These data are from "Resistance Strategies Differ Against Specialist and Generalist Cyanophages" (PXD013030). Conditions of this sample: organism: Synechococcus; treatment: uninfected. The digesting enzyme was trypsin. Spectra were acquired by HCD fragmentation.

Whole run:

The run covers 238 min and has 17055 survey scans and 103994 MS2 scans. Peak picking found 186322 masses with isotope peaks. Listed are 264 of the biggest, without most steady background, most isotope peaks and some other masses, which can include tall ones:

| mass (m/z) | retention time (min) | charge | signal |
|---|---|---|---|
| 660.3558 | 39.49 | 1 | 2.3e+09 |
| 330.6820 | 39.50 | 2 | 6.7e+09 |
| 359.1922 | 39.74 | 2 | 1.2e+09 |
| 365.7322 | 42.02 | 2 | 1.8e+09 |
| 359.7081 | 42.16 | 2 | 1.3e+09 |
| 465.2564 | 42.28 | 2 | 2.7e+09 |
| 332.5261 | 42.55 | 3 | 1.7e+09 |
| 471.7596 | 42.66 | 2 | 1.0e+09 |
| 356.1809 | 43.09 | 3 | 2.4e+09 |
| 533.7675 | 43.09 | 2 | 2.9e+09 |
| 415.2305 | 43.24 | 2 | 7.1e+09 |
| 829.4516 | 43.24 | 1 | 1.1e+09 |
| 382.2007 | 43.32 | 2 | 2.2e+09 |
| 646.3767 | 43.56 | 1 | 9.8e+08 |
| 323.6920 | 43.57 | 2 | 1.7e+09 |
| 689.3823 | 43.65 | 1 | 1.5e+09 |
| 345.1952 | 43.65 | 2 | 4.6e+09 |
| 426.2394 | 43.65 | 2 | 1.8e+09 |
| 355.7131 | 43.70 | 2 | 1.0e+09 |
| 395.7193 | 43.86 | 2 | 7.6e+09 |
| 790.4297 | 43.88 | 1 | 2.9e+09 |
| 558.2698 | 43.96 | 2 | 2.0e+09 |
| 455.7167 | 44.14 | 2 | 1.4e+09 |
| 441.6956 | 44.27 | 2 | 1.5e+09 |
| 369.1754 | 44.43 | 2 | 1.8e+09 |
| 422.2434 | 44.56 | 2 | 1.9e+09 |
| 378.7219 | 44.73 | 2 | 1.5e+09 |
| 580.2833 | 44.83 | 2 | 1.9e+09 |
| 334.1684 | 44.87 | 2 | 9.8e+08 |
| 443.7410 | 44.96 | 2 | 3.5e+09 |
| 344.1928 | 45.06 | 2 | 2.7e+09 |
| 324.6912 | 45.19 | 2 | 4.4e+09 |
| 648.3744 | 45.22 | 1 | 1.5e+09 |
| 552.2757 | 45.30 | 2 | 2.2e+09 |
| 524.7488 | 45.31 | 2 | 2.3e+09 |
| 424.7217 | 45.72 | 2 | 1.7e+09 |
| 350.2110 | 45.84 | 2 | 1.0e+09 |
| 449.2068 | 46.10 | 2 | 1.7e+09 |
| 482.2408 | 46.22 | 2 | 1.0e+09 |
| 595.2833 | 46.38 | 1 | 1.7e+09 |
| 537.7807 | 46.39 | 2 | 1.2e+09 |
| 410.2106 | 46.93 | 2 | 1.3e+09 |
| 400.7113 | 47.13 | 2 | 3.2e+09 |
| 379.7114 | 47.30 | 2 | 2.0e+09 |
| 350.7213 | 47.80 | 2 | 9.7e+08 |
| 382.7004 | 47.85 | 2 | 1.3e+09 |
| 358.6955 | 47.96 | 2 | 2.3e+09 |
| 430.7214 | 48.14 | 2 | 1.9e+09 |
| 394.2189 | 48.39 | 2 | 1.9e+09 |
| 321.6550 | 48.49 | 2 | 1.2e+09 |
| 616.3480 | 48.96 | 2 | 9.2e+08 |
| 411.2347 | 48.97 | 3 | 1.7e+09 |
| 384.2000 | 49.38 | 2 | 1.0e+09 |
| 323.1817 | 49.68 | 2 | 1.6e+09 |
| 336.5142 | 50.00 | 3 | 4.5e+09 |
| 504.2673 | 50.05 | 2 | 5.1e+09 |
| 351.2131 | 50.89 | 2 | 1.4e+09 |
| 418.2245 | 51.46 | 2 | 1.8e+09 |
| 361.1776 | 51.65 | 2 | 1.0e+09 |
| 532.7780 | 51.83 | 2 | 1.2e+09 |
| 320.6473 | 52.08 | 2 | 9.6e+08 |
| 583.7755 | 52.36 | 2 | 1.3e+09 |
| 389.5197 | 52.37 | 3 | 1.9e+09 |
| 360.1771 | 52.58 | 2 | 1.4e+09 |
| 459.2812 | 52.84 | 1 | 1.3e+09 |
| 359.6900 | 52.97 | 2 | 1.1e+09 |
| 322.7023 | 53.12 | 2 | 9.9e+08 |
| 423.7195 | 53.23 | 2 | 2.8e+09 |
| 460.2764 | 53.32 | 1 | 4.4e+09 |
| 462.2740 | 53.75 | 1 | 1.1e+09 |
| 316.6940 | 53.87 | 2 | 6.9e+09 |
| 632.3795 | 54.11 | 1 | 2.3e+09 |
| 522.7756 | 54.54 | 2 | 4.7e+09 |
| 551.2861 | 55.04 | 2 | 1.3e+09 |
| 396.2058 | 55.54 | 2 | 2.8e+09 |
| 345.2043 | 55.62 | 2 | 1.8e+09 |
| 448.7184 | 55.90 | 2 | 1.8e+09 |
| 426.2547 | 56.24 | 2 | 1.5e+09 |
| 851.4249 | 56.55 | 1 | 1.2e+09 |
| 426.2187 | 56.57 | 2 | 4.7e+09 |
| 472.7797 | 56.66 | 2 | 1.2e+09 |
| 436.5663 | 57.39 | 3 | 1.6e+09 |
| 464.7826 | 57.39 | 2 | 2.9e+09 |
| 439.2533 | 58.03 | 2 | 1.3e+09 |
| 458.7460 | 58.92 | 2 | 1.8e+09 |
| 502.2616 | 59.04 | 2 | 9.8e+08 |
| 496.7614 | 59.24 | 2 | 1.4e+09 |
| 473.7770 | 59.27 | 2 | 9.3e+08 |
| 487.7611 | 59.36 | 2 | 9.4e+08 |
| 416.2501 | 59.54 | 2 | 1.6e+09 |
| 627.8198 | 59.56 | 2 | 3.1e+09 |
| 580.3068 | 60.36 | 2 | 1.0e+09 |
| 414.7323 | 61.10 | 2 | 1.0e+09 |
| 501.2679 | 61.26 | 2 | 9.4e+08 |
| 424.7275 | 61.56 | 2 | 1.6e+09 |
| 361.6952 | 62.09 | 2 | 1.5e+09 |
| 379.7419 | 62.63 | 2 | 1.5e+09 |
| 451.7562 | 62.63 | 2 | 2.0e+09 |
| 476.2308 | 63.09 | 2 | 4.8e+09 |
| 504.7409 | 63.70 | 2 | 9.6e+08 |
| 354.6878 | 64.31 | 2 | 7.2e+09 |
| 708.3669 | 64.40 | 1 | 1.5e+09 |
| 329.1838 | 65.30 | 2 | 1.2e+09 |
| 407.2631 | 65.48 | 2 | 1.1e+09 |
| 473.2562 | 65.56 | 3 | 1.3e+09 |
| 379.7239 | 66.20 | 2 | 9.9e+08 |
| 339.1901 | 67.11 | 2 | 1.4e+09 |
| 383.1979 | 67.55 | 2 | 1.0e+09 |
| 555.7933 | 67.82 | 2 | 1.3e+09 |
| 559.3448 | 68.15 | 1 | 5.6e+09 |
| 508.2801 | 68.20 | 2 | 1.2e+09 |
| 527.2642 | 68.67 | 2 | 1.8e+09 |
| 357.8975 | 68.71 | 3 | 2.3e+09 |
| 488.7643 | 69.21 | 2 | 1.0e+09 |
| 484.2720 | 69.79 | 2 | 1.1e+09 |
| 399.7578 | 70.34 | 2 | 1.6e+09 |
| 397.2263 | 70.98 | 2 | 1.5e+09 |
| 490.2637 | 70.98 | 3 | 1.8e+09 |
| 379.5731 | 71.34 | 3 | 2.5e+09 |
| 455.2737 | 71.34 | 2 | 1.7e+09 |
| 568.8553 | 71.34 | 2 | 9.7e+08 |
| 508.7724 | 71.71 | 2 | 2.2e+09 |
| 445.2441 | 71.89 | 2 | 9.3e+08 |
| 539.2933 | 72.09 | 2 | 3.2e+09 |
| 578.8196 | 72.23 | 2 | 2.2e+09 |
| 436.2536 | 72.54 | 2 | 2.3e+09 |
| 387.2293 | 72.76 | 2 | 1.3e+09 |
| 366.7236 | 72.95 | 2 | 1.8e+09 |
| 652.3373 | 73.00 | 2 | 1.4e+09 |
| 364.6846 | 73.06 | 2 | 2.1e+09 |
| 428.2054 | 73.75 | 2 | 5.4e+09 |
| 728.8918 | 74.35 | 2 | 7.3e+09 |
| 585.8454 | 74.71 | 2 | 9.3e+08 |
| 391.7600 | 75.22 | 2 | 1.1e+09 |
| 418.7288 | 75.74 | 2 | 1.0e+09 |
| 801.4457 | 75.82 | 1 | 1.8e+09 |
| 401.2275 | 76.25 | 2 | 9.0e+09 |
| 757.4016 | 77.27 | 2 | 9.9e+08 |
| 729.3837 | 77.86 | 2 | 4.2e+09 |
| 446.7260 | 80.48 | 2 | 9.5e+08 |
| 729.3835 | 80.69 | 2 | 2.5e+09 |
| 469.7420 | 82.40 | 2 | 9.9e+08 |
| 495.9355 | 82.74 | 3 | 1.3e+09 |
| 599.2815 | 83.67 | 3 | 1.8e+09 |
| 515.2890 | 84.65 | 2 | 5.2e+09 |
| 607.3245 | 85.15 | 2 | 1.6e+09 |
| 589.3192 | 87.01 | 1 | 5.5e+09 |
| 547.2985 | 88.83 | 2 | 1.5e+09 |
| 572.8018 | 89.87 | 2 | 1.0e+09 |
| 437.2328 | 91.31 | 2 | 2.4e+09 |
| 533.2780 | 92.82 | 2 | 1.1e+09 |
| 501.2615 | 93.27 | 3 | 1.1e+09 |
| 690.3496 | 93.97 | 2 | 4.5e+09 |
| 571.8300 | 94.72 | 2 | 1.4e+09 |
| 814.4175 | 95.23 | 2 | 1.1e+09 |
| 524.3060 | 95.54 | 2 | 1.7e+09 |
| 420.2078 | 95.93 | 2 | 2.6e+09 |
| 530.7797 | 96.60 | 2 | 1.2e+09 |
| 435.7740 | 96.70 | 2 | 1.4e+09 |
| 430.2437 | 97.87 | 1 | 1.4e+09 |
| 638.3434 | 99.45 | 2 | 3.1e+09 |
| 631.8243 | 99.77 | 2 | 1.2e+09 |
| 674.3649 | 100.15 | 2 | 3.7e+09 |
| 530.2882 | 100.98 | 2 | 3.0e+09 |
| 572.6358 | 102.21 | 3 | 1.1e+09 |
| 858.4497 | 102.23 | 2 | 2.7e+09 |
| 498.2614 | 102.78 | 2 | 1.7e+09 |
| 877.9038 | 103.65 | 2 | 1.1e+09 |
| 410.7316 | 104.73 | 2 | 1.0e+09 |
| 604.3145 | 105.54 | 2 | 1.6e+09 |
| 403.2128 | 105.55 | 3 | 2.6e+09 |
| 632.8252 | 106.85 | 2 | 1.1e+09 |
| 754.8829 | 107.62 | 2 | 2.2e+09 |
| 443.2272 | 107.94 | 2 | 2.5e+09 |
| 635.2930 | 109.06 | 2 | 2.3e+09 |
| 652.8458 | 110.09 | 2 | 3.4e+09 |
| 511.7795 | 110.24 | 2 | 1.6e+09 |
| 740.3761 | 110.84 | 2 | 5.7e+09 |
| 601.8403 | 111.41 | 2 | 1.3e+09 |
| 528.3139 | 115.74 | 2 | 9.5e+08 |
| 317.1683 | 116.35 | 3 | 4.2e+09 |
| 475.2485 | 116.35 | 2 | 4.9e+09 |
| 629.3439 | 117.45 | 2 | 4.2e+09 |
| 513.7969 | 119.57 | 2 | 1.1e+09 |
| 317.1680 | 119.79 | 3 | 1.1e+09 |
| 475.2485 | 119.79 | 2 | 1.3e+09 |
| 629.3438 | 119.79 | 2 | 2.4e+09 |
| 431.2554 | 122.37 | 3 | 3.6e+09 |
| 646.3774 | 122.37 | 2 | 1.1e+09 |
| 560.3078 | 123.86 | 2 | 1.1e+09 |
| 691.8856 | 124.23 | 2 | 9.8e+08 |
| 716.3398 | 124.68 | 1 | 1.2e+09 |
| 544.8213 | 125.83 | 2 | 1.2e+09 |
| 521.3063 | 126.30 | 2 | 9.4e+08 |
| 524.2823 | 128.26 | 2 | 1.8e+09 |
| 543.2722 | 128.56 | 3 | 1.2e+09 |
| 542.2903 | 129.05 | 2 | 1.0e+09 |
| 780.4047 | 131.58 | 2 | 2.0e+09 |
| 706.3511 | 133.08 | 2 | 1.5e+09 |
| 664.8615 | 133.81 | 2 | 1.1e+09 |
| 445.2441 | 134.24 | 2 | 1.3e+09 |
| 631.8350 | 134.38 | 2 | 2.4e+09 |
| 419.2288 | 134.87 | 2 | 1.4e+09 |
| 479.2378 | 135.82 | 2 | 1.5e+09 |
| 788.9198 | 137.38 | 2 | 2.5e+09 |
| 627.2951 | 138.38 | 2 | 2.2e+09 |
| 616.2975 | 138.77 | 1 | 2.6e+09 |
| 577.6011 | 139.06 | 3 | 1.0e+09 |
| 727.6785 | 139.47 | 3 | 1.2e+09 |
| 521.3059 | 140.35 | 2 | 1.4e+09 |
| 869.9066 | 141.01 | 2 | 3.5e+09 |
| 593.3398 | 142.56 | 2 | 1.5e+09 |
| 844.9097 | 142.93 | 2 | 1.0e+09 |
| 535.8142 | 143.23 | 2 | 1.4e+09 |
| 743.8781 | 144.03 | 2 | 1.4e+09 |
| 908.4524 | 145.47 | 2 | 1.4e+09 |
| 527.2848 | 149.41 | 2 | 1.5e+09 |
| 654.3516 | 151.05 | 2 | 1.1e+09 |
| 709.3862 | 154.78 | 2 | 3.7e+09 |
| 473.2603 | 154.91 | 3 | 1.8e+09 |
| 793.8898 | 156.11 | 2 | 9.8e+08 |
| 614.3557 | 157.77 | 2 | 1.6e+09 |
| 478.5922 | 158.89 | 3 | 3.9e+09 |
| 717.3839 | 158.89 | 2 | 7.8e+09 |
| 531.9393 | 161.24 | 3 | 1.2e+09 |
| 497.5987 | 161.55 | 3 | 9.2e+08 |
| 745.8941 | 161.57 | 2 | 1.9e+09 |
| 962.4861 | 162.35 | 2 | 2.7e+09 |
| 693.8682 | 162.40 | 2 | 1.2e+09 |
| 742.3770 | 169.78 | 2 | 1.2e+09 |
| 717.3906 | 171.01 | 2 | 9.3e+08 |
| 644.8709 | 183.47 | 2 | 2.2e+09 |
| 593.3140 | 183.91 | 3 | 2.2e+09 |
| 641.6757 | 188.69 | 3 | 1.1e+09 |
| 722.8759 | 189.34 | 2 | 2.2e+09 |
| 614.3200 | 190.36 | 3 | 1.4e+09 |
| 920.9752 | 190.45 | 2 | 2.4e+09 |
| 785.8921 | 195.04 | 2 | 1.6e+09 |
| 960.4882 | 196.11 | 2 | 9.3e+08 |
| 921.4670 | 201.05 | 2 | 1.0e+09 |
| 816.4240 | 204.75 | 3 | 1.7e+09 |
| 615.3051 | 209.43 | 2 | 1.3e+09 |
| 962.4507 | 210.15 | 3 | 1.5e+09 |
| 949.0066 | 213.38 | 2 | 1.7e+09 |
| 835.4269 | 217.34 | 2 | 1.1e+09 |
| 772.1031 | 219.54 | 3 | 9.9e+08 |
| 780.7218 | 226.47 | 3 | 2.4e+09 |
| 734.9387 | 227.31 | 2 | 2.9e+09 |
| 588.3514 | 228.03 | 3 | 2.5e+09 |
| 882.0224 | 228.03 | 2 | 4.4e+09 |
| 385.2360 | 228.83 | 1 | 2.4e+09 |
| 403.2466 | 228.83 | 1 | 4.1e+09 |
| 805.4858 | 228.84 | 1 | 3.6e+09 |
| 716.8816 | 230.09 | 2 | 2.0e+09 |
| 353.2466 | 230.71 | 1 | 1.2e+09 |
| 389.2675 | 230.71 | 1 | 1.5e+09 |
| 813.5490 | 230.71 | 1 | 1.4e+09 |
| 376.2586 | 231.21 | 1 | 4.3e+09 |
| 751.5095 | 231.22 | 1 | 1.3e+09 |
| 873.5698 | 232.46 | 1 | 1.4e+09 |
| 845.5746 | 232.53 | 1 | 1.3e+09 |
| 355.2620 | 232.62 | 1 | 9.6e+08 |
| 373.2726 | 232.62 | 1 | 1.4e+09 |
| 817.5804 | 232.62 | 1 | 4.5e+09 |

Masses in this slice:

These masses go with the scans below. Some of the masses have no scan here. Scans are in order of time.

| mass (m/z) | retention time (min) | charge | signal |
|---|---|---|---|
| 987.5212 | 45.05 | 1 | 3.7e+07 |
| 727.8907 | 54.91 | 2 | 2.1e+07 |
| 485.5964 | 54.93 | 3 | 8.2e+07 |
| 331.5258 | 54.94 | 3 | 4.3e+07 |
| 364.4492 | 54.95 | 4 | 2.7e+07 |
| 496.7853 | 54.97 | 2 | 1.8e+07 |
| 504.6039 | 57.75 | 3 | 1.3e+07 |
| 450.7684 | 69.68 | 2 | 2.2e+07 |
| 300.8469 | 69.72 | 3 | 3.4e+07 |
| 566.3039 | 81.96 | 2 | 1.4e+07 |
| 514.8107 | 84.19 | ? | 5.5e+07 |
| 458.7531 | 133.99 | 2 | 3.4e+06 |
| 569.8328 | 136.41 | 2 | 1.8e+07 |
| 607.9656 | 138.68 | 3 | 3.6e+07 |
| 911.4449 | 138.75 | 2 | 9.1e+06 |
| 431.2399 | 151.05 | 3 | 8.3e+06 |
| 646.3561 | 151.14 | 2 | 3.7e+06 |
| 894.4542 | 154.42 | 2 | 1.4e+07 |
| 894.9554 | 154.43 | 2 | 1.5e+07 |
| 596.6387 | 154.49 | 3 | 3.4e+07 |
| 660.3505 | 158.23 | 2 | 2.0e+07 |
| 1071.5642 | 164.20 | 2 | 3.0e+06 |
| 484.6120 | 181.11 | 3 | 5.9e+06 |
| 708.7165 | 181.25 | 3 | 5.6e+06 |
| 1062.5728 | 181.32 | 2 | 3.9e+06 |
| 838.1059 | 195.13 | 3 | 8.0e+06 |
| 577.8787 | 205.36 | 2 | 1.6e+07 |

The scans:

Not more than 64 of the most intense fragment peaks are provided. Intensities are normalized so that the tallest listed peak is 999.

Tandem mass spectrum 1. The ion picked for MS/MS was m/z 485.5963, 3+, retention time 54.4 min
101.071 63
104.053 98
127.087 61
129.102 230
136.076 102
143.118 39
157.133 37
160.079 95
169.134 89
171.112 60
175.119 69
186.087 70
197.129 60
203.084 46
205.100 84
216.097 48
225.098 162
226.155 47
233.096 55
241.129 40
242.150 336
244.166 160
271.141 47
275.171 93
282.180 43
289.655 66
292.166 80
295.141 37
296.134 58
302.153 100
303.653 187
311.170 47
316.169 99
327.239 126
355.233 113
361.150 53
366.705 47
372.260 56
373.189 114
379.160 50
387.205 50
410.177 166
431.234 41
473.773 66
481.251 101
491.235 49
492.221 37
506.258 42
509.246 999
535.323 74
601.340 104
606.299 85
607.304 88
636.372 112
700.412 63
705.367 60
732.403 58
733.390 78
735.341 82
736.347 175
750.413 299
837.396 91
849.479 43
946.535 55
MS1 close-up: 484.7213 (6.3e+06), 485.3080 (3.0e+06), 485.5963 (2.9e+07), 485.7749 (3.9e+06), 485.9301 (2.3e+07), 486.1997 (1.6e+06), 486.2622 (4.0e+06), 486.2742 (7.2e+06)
Match: SHANVPVNTYKPK (0.99)
Identified fragments:
ion	m/z
y2	244.166
y3	372.260
y4	535.323
y5	636.372
y6	750.413
y7	849.479
y8	946.535
y8++	473.773
b2	225.098
b3	296.134
b4	410.177
b5	509.246
b6	606.299
b6++	303.653
b7	705.367
y1-H2O	129.102
y2-H2O	226.155
y3-NH3	355.233
y6-H2O	732.403
y6-NH3	733.390
y6-H2O++	366.705
b5-H2O	491.235
b5-NH3	492.221
b6-NH3++	295.141
a5	481.251
int VP-CO	169.134
int AN	186.087
int VP	197.129
int NT	216.097
int YK	292.166
int NVP	311.170
int NTY-H2O	361.150
int NTY	379.160
imm Y	136.076

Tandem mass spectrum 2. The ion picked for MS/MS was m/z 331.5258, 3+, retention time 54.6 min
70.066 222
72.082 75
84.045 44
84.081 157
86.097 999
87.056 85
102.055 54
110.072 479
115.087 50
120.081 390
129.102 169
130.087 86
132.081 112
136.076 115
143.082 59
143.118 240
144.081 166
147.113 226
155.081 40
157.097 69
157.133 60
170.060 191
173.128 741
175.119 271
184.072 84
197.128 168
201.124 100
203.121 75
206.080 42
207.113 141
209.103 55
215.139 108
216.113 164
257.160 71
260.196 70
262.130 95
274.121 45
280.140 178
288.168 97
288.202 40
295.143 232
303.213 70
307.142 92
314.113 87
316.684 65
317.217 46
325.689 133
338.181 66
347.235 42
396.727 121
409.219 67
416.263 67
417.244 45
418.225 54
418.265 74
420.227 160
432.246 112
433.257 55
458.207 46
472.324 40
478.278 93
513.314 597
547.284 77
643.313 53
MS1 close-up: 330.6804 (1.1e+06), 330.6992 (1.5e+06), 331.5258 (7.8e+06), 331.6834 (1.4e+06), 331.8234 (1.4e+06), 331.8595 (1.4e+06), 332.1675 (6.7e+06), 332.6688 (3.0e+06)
Match: SLAAHPGLAR (0.99)
Identified fragments:
ion	m/z
y1	175.119
y4	416.263
y5	513.314
y5++	257.160
y6++	325.689
y8++	396.727
b2	201.124
a2	173.128
int AA-CO	115.087
int AA	143.082
int PG	155.081
int AH	209.103
int AAH	280.140
imm P	70.066
imm L/I	86.097
imm H	110.072

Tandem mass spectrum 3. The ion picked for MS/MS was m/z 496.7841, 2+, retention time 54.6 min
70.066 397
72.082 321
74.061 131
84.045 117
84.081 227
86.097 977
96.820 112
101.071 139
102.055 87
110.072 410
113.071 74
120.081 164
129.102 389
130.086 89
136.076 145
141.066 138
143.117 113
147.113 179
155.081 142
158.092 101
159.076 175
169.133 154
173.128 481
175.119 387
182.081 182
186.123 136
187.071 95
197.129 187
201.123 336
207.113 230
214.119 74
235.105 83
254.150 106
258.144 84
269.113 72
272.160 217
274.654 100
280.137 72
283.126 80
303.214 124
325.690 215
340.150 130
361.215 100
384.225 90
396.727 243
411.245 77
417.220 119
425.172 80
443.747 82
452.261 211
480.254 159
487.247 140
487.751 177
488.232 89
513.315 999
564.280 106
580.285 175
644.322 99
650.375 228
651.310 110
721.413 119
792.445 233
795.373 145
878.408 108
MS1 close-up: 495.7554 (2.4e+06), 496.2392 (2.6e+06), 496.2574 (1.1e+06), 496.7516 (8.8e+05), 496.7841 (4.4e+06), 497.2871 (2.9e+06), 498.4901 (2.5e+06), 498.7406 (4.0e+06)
Same neutral mass as scan 2, in a different charge state and at about the same time. The peaks in common include scan 2's b2, y1, y5, y6++ and y8++.
Match: SLAAHPGLAR (0.99)
Identified fragments:
ion	m/z
y1	175.119
y5	513.315
y6	650.375
y6++	325.690
y7	721.413
y8	792.445
y8++	396.727
b2	201.123
b3	272.160
b5	480.254
y1-NH3	158.092
b3-H2O	254.150
a2	173.128
a5	452.261
int PG	155.081
imm P	70.066
imm L/I	86.097
imm H	110.072

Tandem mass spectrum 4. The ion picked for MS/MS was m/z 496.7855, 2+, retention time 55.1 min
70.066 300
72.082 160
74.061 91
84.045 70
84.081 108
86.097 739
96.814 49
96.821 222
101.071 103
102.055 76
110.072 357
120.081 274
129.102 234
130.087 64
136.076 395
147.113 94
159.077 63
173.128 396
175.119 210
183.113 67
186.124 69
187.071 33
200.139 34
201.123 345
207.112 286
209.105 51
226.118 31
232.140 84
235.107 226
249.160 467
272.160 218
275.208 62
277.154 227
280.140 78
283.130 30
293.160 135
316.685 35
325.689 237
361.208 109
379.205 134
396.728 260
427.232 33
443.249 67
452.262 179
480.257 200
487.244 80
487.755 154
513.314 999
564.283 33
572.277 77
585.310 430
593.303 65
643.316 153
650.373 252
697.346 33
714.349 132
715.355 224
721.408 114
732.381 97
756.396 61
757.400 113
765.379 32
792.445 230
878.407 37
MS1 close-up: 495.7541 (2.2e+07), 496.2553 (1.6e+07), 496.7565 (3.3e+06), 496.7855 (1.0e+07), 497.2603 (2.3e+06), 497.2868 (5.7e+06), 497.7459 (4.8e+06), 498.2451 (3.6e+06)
The same neutral mass as scan 2, in a different charge state and at about the same time. The peaks in common include scan 2's b2, y1, y5, y6++ and y8++.
Match: SLAAHPGLAR (0.99)
Identified fragments:
ion	m/z
y1	175.119
y5	513.314
y6	650.373
y6++	325.689
y7	721.408
y7++	361.208
y8	792.445
y8++	396.728
b2	201.123
b3	272.160
b5	480.257
b2-H2O	183.113
a2	173.128
a5	452.262
int AH	209.105
int AAH	280.140
imm P	70.066
imm L/I	86.097
imm H	110.072

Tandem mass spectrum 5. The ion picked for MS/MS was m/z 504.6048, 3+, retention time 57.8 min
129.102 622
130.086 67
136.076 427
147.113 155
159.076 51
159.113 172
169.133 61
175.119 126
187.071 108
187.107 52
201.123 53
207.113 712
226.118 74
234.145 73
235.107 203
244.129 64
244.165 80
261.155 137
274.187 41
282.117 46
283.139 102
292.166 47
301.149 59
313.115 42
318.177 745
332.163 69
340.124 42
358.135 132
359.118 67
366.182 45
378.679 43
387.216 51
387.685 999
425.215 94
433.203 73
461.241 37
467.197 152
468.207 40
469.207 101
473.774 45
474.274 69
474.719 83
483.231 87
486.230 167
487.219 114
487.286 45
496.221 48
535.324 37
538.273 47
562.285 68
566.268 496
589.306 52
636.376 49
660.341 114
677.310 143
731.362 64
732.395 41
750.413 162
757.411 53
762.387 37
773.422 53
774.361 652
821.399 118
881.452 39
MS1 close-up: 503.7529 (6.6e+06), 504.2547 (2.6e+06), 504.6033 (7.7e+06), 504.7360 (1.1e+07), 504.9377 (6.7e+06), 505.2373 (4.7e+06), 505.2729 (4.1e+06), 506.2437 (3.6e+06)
Match: (+57.02)-SHANVPVNTYKPK (0.45); alternatively SH(+57.02)ANVPVNTYKPK (0.30); alternatively another sequence or form (0.25)
Too few site-determining ions to place the modification firmly.
Identified fragments (best match):
ion	m/z
y1	147.113
y2	244.165
y4	535.324
y5	636.376
y6	750.413
y8++	473.774
b2	282.117
b4	467.197
b5	566.268
b6++	332.163
b7	762.387
y1-H2O	129.102
y1-NH3	130.086
a5	538.273
imm Y	136.076

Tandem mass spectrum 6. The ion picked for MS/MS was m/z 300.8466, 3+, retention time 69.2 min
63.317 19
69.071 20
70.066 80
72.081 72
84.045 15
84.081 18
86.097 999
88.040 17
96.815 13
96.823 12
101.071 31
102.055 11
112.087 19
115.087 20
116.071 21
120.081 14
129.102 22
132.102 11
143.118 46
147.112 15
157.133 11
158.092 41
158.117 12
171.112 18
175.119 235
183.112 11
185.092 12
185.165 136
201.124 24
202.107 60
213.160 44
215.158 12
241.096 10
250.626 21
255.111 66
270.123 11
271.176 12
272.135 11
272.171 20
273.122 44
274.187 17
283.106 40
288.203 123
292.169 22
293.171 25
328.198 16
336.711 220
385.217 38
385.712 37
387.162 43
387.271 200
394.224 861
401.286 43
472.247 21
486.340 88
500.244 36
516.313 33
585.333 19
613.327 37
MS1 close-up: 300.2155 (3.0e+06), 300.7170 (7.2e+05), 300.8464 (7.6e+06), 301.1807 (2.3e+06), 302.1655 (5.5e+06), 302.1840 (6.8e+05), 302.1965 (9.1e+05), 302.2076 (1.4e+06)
Match: LDRDILR (0.99)
Identified fragments:
ion	m/z
y1	175.119
y2	288.203
y3	401.286
y4	516.313
y5++	336.711
y6++	394.224
b3	385.217
b4	500.244
b4++	250.626
b5	613.327
y1-NH3	158.092
y2-NH3	271.176
y5-NH3++	328.198
y6-NH3++	385.712
a2	201.124
a5	585.333
int DR	272.135
int DRD	387.162
imm L/I	86.097
imm D	88.040
imm R-NH3	112.087

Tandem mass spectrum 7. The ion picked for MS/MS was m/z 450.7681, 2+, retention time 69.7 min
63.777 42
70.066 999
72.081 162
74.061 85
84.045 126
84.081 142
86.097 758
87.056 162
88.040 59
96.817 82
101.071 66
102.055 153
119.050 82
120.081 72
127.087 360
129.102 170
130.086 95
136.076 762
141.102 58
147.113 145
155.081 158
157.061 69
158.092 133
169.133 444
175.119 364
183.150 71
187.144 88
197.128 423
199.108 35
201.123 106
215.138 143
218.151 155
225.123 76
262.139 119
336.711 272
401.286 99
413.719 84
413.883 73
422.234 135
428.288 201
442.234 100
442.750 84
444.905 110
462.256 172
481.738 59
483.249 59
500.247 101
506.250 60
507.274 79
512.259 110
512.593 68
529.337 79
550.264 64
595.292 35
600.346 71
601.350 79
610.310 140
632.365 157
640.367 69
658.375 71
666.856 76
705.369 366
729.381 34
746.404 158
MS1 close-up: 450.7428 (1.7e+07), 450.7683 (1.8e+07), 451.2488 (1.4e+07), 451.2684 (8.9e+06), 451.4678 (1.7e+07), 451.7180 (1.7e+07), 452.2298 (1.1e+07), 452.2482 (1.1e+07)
The same neutral mass as scan 6, at another charge and at about the same time. Shared peaks include that scan's b4, y1, y3 and y5++.
Match: LDRDILR (0.75); alternatively another sequence or form (0.25)
Identified fragments:
ion	m/z
y1	175.119
y3	401.286
y5++	336.711
b4	500.247
y1-NH3	158.092
a2	201.123
imm L/I	86.097
imm D	88.040

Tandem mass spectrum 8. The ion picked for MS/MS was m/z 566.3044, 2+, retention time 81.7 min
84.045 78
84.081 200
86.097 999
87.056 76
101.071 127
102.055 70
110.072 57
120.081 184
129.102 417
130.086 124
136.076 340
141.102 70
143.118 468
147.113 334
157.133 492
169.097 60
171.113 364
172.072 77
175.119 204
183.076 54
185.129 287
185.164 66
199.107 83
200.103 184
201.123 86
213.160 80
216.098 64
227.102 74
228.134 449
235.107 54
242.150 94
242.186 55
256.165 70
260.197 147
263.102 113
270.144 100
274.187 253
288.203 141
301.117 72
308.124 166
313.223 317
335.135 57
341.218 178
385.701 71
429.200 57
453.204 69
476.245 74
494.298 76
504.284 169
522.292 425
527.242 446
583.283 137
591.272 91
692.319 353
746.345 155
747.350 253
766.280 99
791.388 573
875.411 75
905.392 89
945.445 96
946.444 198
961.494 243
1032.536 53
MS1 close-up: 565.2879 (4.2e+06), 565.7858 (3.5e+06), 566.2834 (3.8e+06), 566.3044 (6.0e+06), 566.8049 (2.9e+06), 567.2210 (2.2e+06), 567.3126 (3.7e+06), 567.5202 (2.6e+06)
Match: VAGIVTDSDVR (0.99)
Identified fragments:
ion	m/z
y1	175.119
y2	274.187
y4	476.245
y5	591.272
y6	692.319
y7	791.388
y9	961.494
y10	1032.536
b2	171.113
b3	228.134
b4	341.218
a2	143.118
a4	313.223
int AGI	242.150
imm L/I	86.097
Probable second peptide in the scan: AIAQYSYTGR (2+), giving b2 185.129, b3 256.165, y5 583.283, y6 746.345, y8 945.445

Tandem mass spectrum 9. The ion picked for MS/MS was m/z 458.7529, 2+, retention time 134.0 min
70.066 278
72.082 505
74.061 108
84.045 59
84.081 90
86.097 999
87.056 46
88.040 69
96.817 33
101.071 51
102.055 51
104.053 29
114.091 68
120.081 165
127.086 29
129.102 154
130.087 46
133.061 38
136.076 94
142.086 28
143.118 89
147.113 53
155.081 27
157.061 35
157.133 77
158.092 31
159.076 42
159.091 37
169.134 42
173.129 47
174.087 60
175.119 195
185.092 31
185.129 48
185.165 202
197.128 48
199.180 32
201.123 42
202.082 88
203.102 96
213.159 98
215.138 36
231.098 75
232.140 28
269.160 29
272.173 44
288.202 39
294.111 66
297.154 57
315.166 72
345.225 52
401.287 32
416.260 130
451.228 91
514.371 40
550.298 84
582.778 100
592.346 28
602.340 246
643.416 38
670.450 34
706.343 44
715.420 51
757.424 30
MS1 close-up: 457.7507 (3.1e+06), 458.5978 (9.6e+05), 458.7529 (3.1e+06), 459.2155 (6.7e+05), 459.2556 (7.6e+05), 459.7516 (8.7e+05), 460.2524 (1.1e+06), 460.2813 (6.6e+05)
Match: NSIWALGR (0.99)
Identified fragments:
ion	m/z
y1	175.119
y2	232.140
y3	345.225
y4	416.260
y5	602.340
y6	715.420
b2	202.082
b3	315.166
y1-NH3	158.092
b3-H2O	297.154
a1	87.056
a2	174.087
imm L/I	86.097
imm W	159.091

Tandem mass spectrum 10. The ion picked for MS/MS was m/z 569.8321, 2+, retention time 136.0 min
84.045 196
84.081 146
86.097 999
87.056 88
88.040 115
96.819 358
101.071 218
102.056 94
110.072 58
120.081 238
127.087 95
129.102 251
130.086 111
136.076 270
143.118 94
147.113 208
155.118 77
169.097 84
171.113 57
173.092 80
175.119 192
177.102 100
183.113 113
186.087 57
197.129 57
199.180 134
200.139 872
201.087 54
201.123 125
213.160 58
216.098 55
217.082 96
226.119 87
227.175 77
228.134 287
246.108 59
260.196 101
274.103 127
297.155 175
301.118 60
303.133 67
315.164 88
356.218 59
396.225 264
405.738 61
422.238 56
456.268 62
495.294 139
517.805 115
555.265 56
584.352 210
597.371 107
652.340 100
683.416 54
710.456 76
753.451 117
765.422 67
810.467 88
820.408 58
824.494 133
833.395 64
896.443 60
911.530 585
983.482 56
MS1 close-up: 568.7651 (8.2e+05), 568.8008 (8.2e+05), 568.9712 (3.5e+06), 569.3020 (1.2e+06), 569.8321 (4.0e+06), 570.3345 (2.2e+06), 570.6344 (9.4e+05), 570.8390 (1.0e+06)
Match: NLSNLSHLLK (0.99)
Identified fragments:
ion	m/z
y1	147.113
y2	260.196
y5	597.371
y6	710.456
y7	824.494
y8	911.530
y8++	456.268
b2	228.134
b3	315.164
y1-H2O	129.102
y1-NH3	130.086
b3-H2O	297.155
a1	87.056
a2	200.139
int LS-H2O	183.113
int LL-CO	199.180
int LS	201.123
int LL	227.175
imm K-NH3	84.081
imm L/I	86.097
imm H	110.072

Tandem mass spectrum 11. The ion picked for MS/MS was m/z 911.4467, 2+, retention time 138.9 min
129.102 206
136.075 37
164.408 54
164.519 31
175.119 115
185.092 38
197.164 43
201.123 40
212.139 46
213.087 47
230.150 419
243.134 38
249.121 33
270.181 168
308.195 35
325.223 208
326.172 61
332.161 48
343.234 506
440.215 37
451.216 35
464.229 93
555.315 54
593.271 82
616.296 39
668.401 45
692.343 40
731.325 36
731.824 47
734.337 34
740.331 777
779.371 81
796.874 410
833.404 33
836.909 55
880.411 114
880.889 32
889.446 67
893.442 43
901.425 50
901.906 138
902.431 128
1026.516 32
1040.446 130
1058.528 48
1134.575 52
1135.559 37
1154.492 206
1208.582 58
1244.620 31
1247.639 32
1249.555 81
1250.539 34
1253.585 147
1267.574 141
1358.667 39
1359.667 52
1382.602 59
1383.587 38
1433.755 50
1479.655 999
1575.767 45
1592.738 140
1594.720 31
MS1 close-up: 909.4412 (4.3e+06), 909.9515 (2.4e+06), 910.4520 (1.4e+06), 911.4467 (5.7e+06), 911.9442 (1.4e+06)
Match: TKLPDLNC(+57.02)TSVESAMR (0.99)
Identified fragments:
ion	m/z
y1	175.119
y4	464.229
y5	593.271
y6	692.343
y7	779.371
y8	880.411
y9	1040.446
y10	1154.492
y11	1267.574
y12	1382.602
y13	1479.655
y13++	740.331
y14	1592.738
y14++	796.874
b2	230.150
b3	343.234
b5	555.315
b6	668.401
b12	1358.667
y11-H2O	1249.555
y11-NH3	1250.539
y13-H2O++	731.325
y13-NH3++	731.824
b2-H2O	212.139
b3-H2O	325.223
parent-H2O++	902.431
int PD-CO	185.092
int PD	213.087
int LPD	326.172
int PDLN	440.215
b12 isotope	1359.667

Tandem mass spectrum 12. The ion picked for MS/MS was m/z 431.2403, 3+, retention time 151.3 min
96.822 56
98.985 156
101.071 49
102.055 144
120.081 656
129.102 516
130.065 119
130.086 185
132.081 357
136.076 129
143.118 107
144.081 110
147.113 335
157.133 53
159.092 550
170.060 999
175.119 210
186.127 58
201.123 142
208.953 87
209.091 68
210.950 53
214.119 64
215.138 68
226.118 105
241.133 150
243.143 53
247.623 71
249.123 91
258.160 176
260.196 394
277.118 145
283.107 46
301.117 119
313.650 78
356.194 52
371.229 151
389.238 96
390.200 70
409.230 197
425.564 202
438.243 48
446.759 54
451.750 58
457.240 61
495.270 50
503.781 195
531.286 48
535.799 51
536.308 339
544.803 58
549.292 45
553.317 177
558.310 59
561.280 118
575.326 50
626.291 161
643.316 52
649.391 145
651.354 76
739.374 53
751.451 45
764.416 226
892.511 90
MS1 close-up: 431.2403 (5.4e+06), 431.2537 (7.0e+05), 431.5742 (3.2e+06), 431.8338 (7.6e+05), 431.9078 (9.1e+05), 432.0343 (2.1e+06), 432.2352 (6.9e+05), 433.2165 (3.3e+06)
Match: WVNKDLFELK (0.99)
Identified fragments:
ion	m/z
y1	147.113
y2	260.196
y3	389.238
y4	536.308
y5	649.391
y6	764.416
y7	892.511
y7++	446.759
y8++	503.781
y9++	553.317
b5	643.316
y1-H2O	129.102
y1-NH3	130.086
y3-H2O	371.229
y7-NH3++	438.243
y8-NH3++	495.270
y9-NH3++	544.803
b5-NH3	626.291
b5-NH3++	313.650
b6-NH3	739.374
a2	258.160
parent-NH3+++	425.564
int VN	214.119
int NK	243.143
int FE-CO	249.123
int FE	277.118
int LFE	390.200
int VNKD	457.240
imm E	102.055
imm F	120.081
imm W	159.092

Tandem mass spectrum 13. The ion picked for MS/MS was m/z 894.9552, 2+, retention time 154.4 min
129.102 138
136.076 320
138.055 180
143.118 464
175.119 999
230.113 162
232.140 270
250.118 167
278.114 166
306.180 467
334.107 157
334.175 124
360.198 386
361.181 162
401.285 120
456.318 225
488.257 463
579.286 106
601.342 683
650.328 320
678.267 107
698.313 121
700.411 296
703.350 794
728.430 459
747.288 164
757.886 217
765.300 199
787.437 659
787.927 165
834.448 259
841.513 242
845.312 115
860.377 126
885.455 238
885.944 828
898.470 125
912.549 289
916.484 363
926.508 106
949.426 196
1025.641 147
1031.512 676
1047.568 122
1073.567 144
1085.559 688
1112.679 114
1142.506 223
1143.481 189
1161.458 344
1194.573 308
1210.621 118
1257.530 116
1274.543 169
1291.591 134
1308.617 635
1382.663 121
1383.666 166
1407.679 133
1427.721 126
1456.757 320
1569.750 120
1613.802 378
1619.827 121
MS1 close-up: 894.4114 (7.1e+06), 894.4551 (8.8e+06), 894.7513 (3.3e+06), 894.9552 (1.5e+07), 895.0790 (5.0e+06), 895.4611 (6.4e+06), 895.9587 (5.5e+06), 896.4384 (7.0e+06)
Match: RGFNIDSLAVGPAEADR selected as M+1 (0.65); alternatively another sequence or form (0.35)
Identified fragments:
ion	m/z
y1	175.119
y3	361.181
y9	885.455
y11	1085.559
b6	703.350
b10	1073.567
b14	1427.721
b16	1613.802
y7-NH3	698.313
b12-NH3	1210.621
parent-NH3++	885.944

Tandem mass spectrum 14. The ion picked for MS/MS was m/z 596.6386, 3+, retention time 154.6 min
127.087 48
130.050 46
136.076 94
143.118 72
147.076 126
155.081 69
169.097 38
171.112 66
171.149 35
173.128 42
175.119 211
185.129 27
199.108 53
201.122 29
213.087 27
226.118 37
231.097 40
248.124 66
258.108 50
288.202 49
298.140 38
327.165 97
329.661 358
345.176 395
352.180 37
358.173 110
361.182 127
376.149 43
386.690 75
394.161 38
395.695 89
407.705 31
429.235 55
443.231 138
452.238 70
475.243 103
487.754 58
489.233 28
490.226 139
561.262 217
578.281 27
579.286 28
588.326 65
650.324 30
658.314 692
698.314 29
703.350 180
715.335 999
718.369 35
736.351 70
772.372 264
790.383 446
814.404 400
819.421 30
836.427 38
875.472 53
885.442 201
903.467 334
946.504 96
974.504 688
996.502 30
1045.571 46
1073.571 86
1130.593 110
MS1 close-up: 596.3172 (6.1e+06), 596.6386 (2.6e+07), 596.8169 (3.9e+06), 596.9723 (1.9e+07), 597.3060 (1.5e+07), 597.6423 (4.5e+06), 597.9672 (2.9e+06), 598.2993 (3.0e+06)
Match: RGFNIDSLAVGPAEADR (0.99)
Identified fragments:
ion	m/z
y1	175.119
y3	361.182
y4	490.226
y5	561.262
y6	658.314
y6++	329.661
y7	715.335
y7++	358.173
y8	814.404
y8++	407.705
y9	885.442
b4	475.243
b5	588.326
b6	703.350
b6++	352.180
b7	790.383
b7++	395.695
b8	903.467
b8++	452.238
b9	974.504
b9++	487.754
b10	1073.571
b11	1130.593
y7-NH3	698.314
b7-H2O	772.372
b7-H2O++	386.690
a8	875.472
a9	946.504
a10	1045.571
int GP-CO	127.087
int AV-CO	143.118
int GP	155.081
int PA	169.097
int AV	171.112
int SL-CO	173.128
int LA	185.129
int SL	201.122
int GPA	226.118
int PAE	298.140
int IDSL	429.235

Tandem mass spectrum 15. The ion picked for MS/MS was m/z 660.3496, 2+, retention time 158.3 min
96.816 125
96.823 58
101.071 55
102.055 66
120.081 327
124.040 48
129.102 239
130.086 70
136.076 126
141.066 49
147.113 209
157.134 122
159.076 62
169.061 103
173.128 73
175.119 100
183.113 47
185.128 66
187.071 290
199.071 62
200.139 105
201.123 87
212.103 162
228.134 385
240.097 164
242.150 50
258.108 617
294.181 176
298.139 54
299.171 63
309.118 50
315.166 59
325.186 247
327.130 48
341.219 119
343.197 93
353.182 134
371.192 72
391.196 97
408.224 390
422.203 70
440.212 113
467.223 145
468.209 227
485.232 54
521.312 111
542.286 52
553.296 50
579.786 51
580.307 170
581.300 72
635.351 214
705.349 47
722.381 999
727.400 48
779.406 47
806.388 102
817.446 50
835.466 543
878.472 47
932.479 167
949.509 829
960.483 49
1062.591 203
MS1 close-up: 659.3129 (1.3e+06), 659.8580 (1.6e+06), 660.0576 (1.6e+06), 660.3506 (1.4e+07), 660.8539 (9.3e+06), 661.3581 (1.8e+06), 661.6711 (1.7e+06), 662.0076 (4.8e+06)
Match: EGALNLSNINFK (0.99)
Identified fragments:
ion	m/z
y1	147.113
y2	294.181
y3	408.224
y4	521.312
y5	635.351
y6	722.381
y7	835.466
y8	949.509
y9	1062.591
b2	187.071
b3	258.108
b4	371.192
b5	485.232
y1-H2O	129.102
y1-NH3	130.086
y3-NH3	391.196
y6-NH3	705.349
y8-NH3	932.479
b2-H2O	169.061
b3-H2O	240.097
b4-H2O	353.182
b5-H2O	467.223
b5-NH3	468.209
b6-H2O	580.307
a1	102.055
a2	159.076
a4	343.197
int AL-CO	157.134
int LS-CO	173.128
int LS-H2O	183.113
int AL	185.128
int LN-CO	200.139
int LS	201.123
int LN	228.134
int GAL	242.150
int ALN	299.171
int NLS	315.166
int LNL	341.219
imm F	120.081

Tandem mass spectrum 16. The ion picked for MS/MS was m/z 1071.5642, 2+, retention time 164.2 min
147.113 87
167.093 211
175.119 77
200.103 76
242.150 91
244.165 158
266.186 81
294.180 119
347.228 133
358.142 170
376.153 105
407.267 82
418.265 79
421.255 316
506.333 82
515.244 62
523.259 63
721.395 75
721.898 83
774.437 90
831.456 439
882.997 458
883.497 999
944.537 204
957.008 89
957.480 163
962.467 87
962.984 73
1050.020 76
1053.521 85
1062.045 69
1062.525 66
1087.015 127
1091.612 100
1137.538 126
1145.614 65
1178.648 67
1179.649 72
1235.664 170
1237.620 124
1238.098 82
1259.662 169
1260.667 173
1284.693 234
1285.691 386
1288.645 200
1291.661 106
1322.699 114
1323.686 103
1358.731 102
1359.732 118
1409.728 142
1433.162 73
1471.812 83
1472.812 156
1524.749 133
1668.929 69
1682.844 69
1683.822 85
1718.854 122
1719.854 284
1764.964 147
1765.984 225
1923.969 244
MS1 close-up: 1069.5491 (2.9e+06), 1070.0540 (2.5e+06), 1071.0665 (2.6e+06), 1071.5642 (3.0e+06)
Match: EVM(+15.99)PPVLVNSASLTGSGQLPK selected as M+2 (0.40); alternatively EVM(+15.99)PPVLVN(+0.98)SASLTGSGQLPK selected as M+1 (0.30); alternatively another sequence or form (0.30)
Either deamidation, or the instrument picked a heavier isotope.
Identified fragments (best match):
ion	m/z
y1	147.113
y2	244.165
y12	1145.614
y13	1259.662
y14	1358.731
y15	1471.812
y18	1764.964
y18++	882.997
b3	376.153
y9-NH3	883.497
b3-H2O	358.142
parent-NH3++	1062.045
int PPV	294.180
int PPVL	407.267
int PPVLV	506.333
y13 isotope	1260.667
y14 isotope	1359.732
y15 isotope	1472.812

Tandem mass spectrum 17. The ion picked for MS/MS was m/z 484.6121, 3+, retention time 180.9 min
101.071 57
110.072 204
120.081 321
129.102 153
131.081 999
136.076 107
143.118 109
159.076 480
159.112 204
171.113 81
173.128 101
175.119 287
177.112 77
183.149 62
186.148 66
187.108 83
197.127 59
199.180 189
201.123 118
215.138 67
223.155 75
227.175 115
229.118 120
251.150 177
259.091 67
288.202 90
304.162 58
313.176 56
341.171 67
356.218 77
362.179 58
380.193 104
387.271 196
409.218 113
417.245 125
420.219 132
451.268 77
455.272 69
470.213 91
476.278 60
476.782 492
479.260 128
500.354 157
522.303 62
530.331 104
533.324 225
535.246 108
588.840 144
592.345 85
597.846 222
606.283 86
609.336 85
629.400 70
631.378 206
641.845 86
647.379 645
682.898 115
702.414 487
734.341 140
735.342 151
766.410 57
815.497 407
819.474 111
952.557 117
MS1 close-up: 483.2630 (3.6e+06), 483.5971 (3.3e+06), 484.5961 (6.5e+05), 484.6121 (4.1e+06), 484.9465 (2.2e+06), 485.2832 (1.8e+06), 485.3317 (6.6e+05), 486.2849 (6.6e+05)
Match: SAVELHLATLLER (0.99)
Identified fragments:
ion	m/z
y1	175.119
y2	304.162
y3	417.245
y4	530.331
y5	631.378
y6	702.414
y7	815.497
y8	952.557
y8++	476.782
y9++	533.324
y10++	597.846
y11++	647.379
y12++	682.898
b2	159.076
y10-H2O++	588.840
a2	131.081
int AV-CO	143.118
int AV	171.113
int TL-H2O	197.127
int LL-CO	199.180
int VE-CO	201.123
int TL	215.138
int LH-CO	223.155
int LL	227.175
int VE	229.118
int LH	251.150
int LLE	356.218
int ELH-H2O	362.179
int ELH	380.193
int VELH	479.260
imm H	110.072

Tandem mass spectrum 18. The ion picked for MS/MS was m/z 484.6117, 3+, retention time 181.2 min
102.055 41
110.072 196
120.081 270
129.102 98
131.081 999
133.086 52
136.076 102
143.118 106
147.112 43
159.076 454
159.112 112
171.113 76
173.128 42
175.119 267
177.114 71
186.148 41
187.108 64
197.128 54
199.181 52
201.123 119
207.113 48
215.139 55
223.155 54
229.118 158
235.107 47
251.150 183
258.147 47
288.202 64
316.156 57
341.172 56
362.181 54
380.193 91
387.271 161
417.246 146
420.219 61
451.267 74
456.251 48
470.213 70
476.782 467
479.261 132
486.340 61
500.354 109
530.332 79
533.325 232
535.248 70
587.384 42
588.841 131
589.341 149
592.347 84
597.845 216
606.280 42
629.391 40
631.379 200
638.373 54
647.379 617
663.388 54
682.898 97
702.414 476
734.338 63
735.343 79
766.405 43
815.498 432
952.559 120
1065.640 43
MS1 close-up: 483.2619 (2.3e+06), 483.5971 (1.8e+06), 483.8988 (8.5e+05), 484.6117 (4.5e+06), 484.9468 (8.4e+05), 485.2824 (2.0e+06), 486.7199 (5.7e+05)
Same precursor as scan 17 and at about the same time. Shared peaks include that scan's y6, y7, y8, y8++, y9++, y10++, y11++ and y12++.
Match: SAVELHLATLLER (0.99)
Identified fragments:
ion	m/z
y1	175.119
y3	417.246
y4	530.332
y5	631.379
y6	702.414
y7	815.498
y8	952.559
y8++	476.782
y9	1065.640
y9++	533.325
y10++	597.845
y11++	647.379
y12++	682.898
b2	159.076
b3	258.147
y10-H2O++	588.841
y11-H2O++	638.373
a2	131.081
int AV-CO	143.118
int AV	171.113
int TL-H2O	197.128
int VE-CO	201.123
int TL	215.139
int LH-CO	223.155
int VE	229.118
int LH	251.150
int ELH-H2O	362.181
int ELH	380.193
int VELH	479.261
imm E	102.055
imm H	110.072
y10-H2O++ isotope	589.341

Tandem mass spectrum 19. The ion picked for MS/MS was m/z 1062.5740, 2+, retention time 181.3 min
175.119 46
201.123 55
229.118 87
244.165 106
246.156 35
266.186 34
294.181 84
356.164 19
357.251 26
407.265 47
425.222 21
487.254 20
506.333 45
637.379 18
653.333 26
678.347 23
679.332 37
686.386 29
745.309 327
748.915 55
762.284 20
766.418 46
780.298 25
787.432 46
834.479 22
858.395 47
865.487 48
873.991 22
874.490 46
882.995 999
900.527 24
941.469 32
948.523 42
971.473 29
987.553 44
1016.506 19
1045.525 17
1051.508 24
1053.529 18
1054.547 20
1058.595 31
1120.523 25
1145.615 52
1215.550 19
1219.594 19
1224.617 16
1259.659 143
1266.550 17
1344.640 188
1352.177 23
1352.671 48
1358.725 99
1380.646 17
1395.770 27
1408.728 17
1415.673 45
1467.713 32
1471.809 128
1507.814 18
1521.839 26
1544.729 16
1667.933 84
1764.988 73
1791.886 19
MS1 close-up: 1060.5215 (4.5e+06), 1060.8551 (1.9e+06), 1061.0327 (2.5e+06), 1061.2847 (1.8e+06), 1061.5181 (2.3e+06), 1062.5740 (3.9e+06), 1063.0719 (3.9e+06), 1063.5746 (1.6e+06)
Match: EVMPPVLVNSASLTGSGQLPK (0.99)
Identified fragments:
ion	m/z
y2	244.165
y3	357.251
y7	686.386
y8	787.432
y9	900.527
y10	987.553
y11	1058.595
y12	1145.615
y13	1259.659
y14	1358.725
y15	1471.809
y17	1667.933
y17++	834.479
y18	1764.988
y18++	882.995
y19++	948.523
b2	229.118
b6	653.333
b7	766.418
b8	865.487
b12	1224.617
y18-H2O++	873.991
y18-NH3++	874.490
a2	201.123
int PPV	294.181
int PPVL	407.265
int VMPP	425.222
int PPVLV	506.333

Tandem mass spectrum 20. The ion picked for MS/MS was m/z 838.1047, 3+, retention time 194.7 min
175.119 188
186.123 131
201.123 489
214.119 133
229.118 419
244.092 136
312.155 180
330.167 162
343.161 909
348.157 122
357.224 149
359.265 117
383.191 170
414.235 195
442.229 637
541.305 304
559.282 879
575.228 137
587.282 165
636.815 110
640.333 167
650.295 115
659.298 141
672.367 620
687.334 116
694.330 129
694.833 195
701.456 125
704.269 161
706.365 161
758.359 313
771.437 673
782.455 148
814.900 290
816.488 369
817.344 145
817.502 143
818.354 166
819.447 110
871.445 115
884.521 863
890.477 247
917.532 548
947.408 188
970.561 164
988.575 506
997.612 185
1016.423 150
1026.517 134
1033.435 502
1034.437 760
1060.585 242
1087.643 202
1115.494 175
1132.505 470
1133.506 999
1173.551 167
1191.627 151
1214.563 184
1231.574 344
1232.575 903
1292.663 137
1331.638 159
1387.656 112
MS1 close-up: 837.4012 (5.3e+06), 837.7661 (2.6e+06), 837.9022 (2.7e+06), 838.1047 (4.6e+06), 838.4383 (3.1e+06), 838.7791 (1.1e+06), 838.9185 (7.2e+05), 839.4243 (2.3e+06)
Match: SIRPQSIDEM(+15.99)VDQILVLPEGTR (0.99)
Identified fragments:
ion	m/z
y1	175.119
y5	559.282
y6	672.367
y7	771.437
y8	884.521
y9	997.612
b2	201.123
b3	357.224
b7	782.455
b9	1026.517
b10	1173.551
b10++	587.282
b11++	636.815
b12	1387.656
b12++	694.330
b13++	758.359
b14++	814.900
b15++	871.445
int VDQ	343.161
b12++ isotope	694.833

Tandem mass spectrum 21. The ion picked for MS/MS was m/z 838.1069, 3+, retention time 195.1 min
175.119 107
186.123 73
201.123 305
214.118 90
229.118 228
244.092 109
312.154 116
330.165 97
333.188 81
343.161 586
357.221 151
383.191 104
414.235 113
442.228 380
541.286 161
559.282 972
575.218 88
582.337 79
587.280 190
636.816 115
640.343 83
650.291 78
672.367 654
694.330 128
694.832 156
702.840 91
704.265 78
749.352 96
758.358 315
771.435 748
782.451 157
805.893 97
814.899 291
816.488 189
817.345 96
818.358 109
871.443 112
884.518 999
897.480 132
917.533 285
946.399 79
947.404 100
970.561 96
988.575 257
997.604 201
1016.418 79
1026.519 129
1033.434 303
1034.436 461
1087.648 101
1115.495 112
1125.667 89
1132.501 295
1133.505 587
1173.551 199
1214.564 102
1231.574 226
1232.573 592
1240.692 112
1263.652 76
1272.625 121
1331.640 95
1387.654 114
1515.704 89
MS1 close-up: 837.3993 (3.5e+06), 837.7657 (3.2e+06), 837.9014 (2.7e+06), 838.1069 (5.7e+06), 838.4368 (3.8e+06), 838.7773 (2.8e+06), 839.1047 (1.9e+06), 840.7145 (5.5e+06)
The same precursor as scan 20 and at about the same time. The peaks in common include that scan's b14++, b15++, y1, y5, y6, y7, y8 and y9.
Match: SIRPQSIDEM(+15.99)VDQILVLPEGTR (0.99)
Identified fragments:
ion	m/z
y1	175.119
y3	333.188
y5	559.282
y6	672.367
y7	771.435
y8	884.518
y9	997.604
y10	1125.667
y11	1240.692
b2	201.123
b3	357.221
b5	582.337
b7	782.451
b8	897.480
b9	1026.519
b10	1173.551
b10++	587.280
b11	1272.625
b11++	636.816
b12	1387.654
b12++	694.330
b13	1515.704
b13++	758.358
b14++	814.899
b15++	871.443
b13-H2O++	749.352
b14-H2O++	805.893
int ID	229.118
int DQ	244.092
int VDQ	343.161
b12++ isotope	694.832

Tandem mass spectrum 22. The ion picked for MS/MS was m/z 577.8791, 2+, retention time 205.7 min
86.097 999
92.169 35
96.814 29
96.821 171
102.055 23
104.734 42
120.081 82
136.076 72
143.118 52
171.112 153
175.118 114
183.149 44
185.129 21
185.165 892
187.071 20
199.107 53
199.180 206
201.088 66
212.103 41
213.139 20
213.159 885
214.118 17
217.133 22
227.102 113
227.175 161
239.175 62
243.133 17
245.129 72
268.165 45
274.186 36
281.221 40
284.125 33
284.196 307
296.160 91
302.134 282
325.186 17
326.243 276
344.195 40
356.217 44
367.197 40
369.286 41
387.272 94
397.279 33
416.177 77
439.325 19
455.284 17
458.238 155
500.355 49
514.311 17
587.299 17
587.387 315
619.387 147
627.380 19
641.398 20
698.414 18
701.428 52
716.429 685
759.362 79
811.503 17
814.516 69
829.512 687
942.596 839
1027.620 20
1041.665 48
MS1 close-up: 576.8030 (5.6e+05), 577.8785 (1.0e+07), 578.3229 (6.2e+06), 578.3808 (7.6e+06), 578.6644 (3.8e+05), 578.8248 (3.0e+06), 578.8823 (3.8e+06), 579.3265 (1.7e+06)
Match: LVILESILVR (0.99)
Identified fragments:
ion	m/z
y1	175.118
y2	274.186
y3	387.272
y4	500.355
y5	587.387
y6	716.429
y7	829.512
y8	942.596
y9	1041.665
b2	213.159
b3	326.243
b4	439.325
y6-H2O	698.414
y7-H2O	811.503
a2	185.165
int IL-CO	199.180
int IL	227.175
int LE	243.133
int ILE	356.217
int VILE	455.284
imm L/I	86.097
imm E	102.055

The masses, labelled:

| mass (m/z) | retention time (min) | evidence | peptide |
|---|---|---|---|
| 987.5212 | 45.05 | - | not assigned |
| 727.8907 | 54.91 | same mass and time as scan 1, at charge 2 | SHANVPVNTYKPK |
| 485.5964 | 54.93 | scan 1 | SHANVPVNTYKPK |
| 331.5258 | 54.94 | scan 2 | SLAAHPGLAR |
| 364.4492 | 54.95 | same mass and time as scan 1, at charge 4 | SHANVPVNTYKPK |
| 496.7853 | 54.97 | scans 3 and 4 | SLAAHPGLAR |
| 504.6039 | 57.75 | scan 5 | (+57.02)-SHANVPVNTYKPK (only a guess) |
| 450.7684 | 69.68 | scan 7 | LDRDILR (uncertain) |
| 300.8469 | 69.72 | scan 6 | LDRDILR |
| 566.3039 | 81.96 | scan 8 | VAGIVTDSDVR |
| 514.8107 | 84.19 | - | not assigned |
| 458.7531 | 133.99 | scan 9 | NSIWALGR |
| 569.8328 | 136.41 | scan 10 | NLSNLSHLLK |
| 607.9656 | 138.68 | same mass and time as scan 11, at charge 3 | TKLPDLNC(+57.02)TSVESAMR |
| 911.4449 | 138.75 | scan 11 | TKLPDLNC(+57.02)TSVESAMR |
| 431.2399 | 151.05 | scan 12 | WVNKDLFELK |
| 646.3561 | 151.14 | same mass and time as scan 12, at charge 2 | WVNKDLFELK |
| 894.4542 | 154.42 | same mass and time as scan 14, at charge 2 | RGFNIDSLAVGPAEADR |
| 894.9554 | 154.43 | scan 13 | RGFNIDSLAVGPAEADR selected as M+1 (uncertain) |
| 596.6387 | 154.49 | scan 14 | RGFNIDSLAVGPAEADR |
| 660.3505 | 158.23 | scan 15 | EGALNLSNINFK |
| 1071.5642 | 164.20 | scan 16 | EVM(+15.99)PPVLVNSASLTGSGQLPK selected as M+2 (only a guess) |
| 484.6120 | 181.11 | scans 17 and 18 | SAVELHLATLLER |
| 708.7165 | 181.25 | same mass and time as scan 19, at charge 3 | EVMPPVLVNSASLTGSGQLPK |
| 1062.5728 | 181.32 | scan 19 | EVMPPVLVNSASLTGSGQLPK |
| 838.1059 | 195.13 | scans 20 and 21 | SIRPQSIDEM(+15.99)VDQILVLPEGTR |
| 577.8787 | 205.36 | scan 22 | LVILESILVR |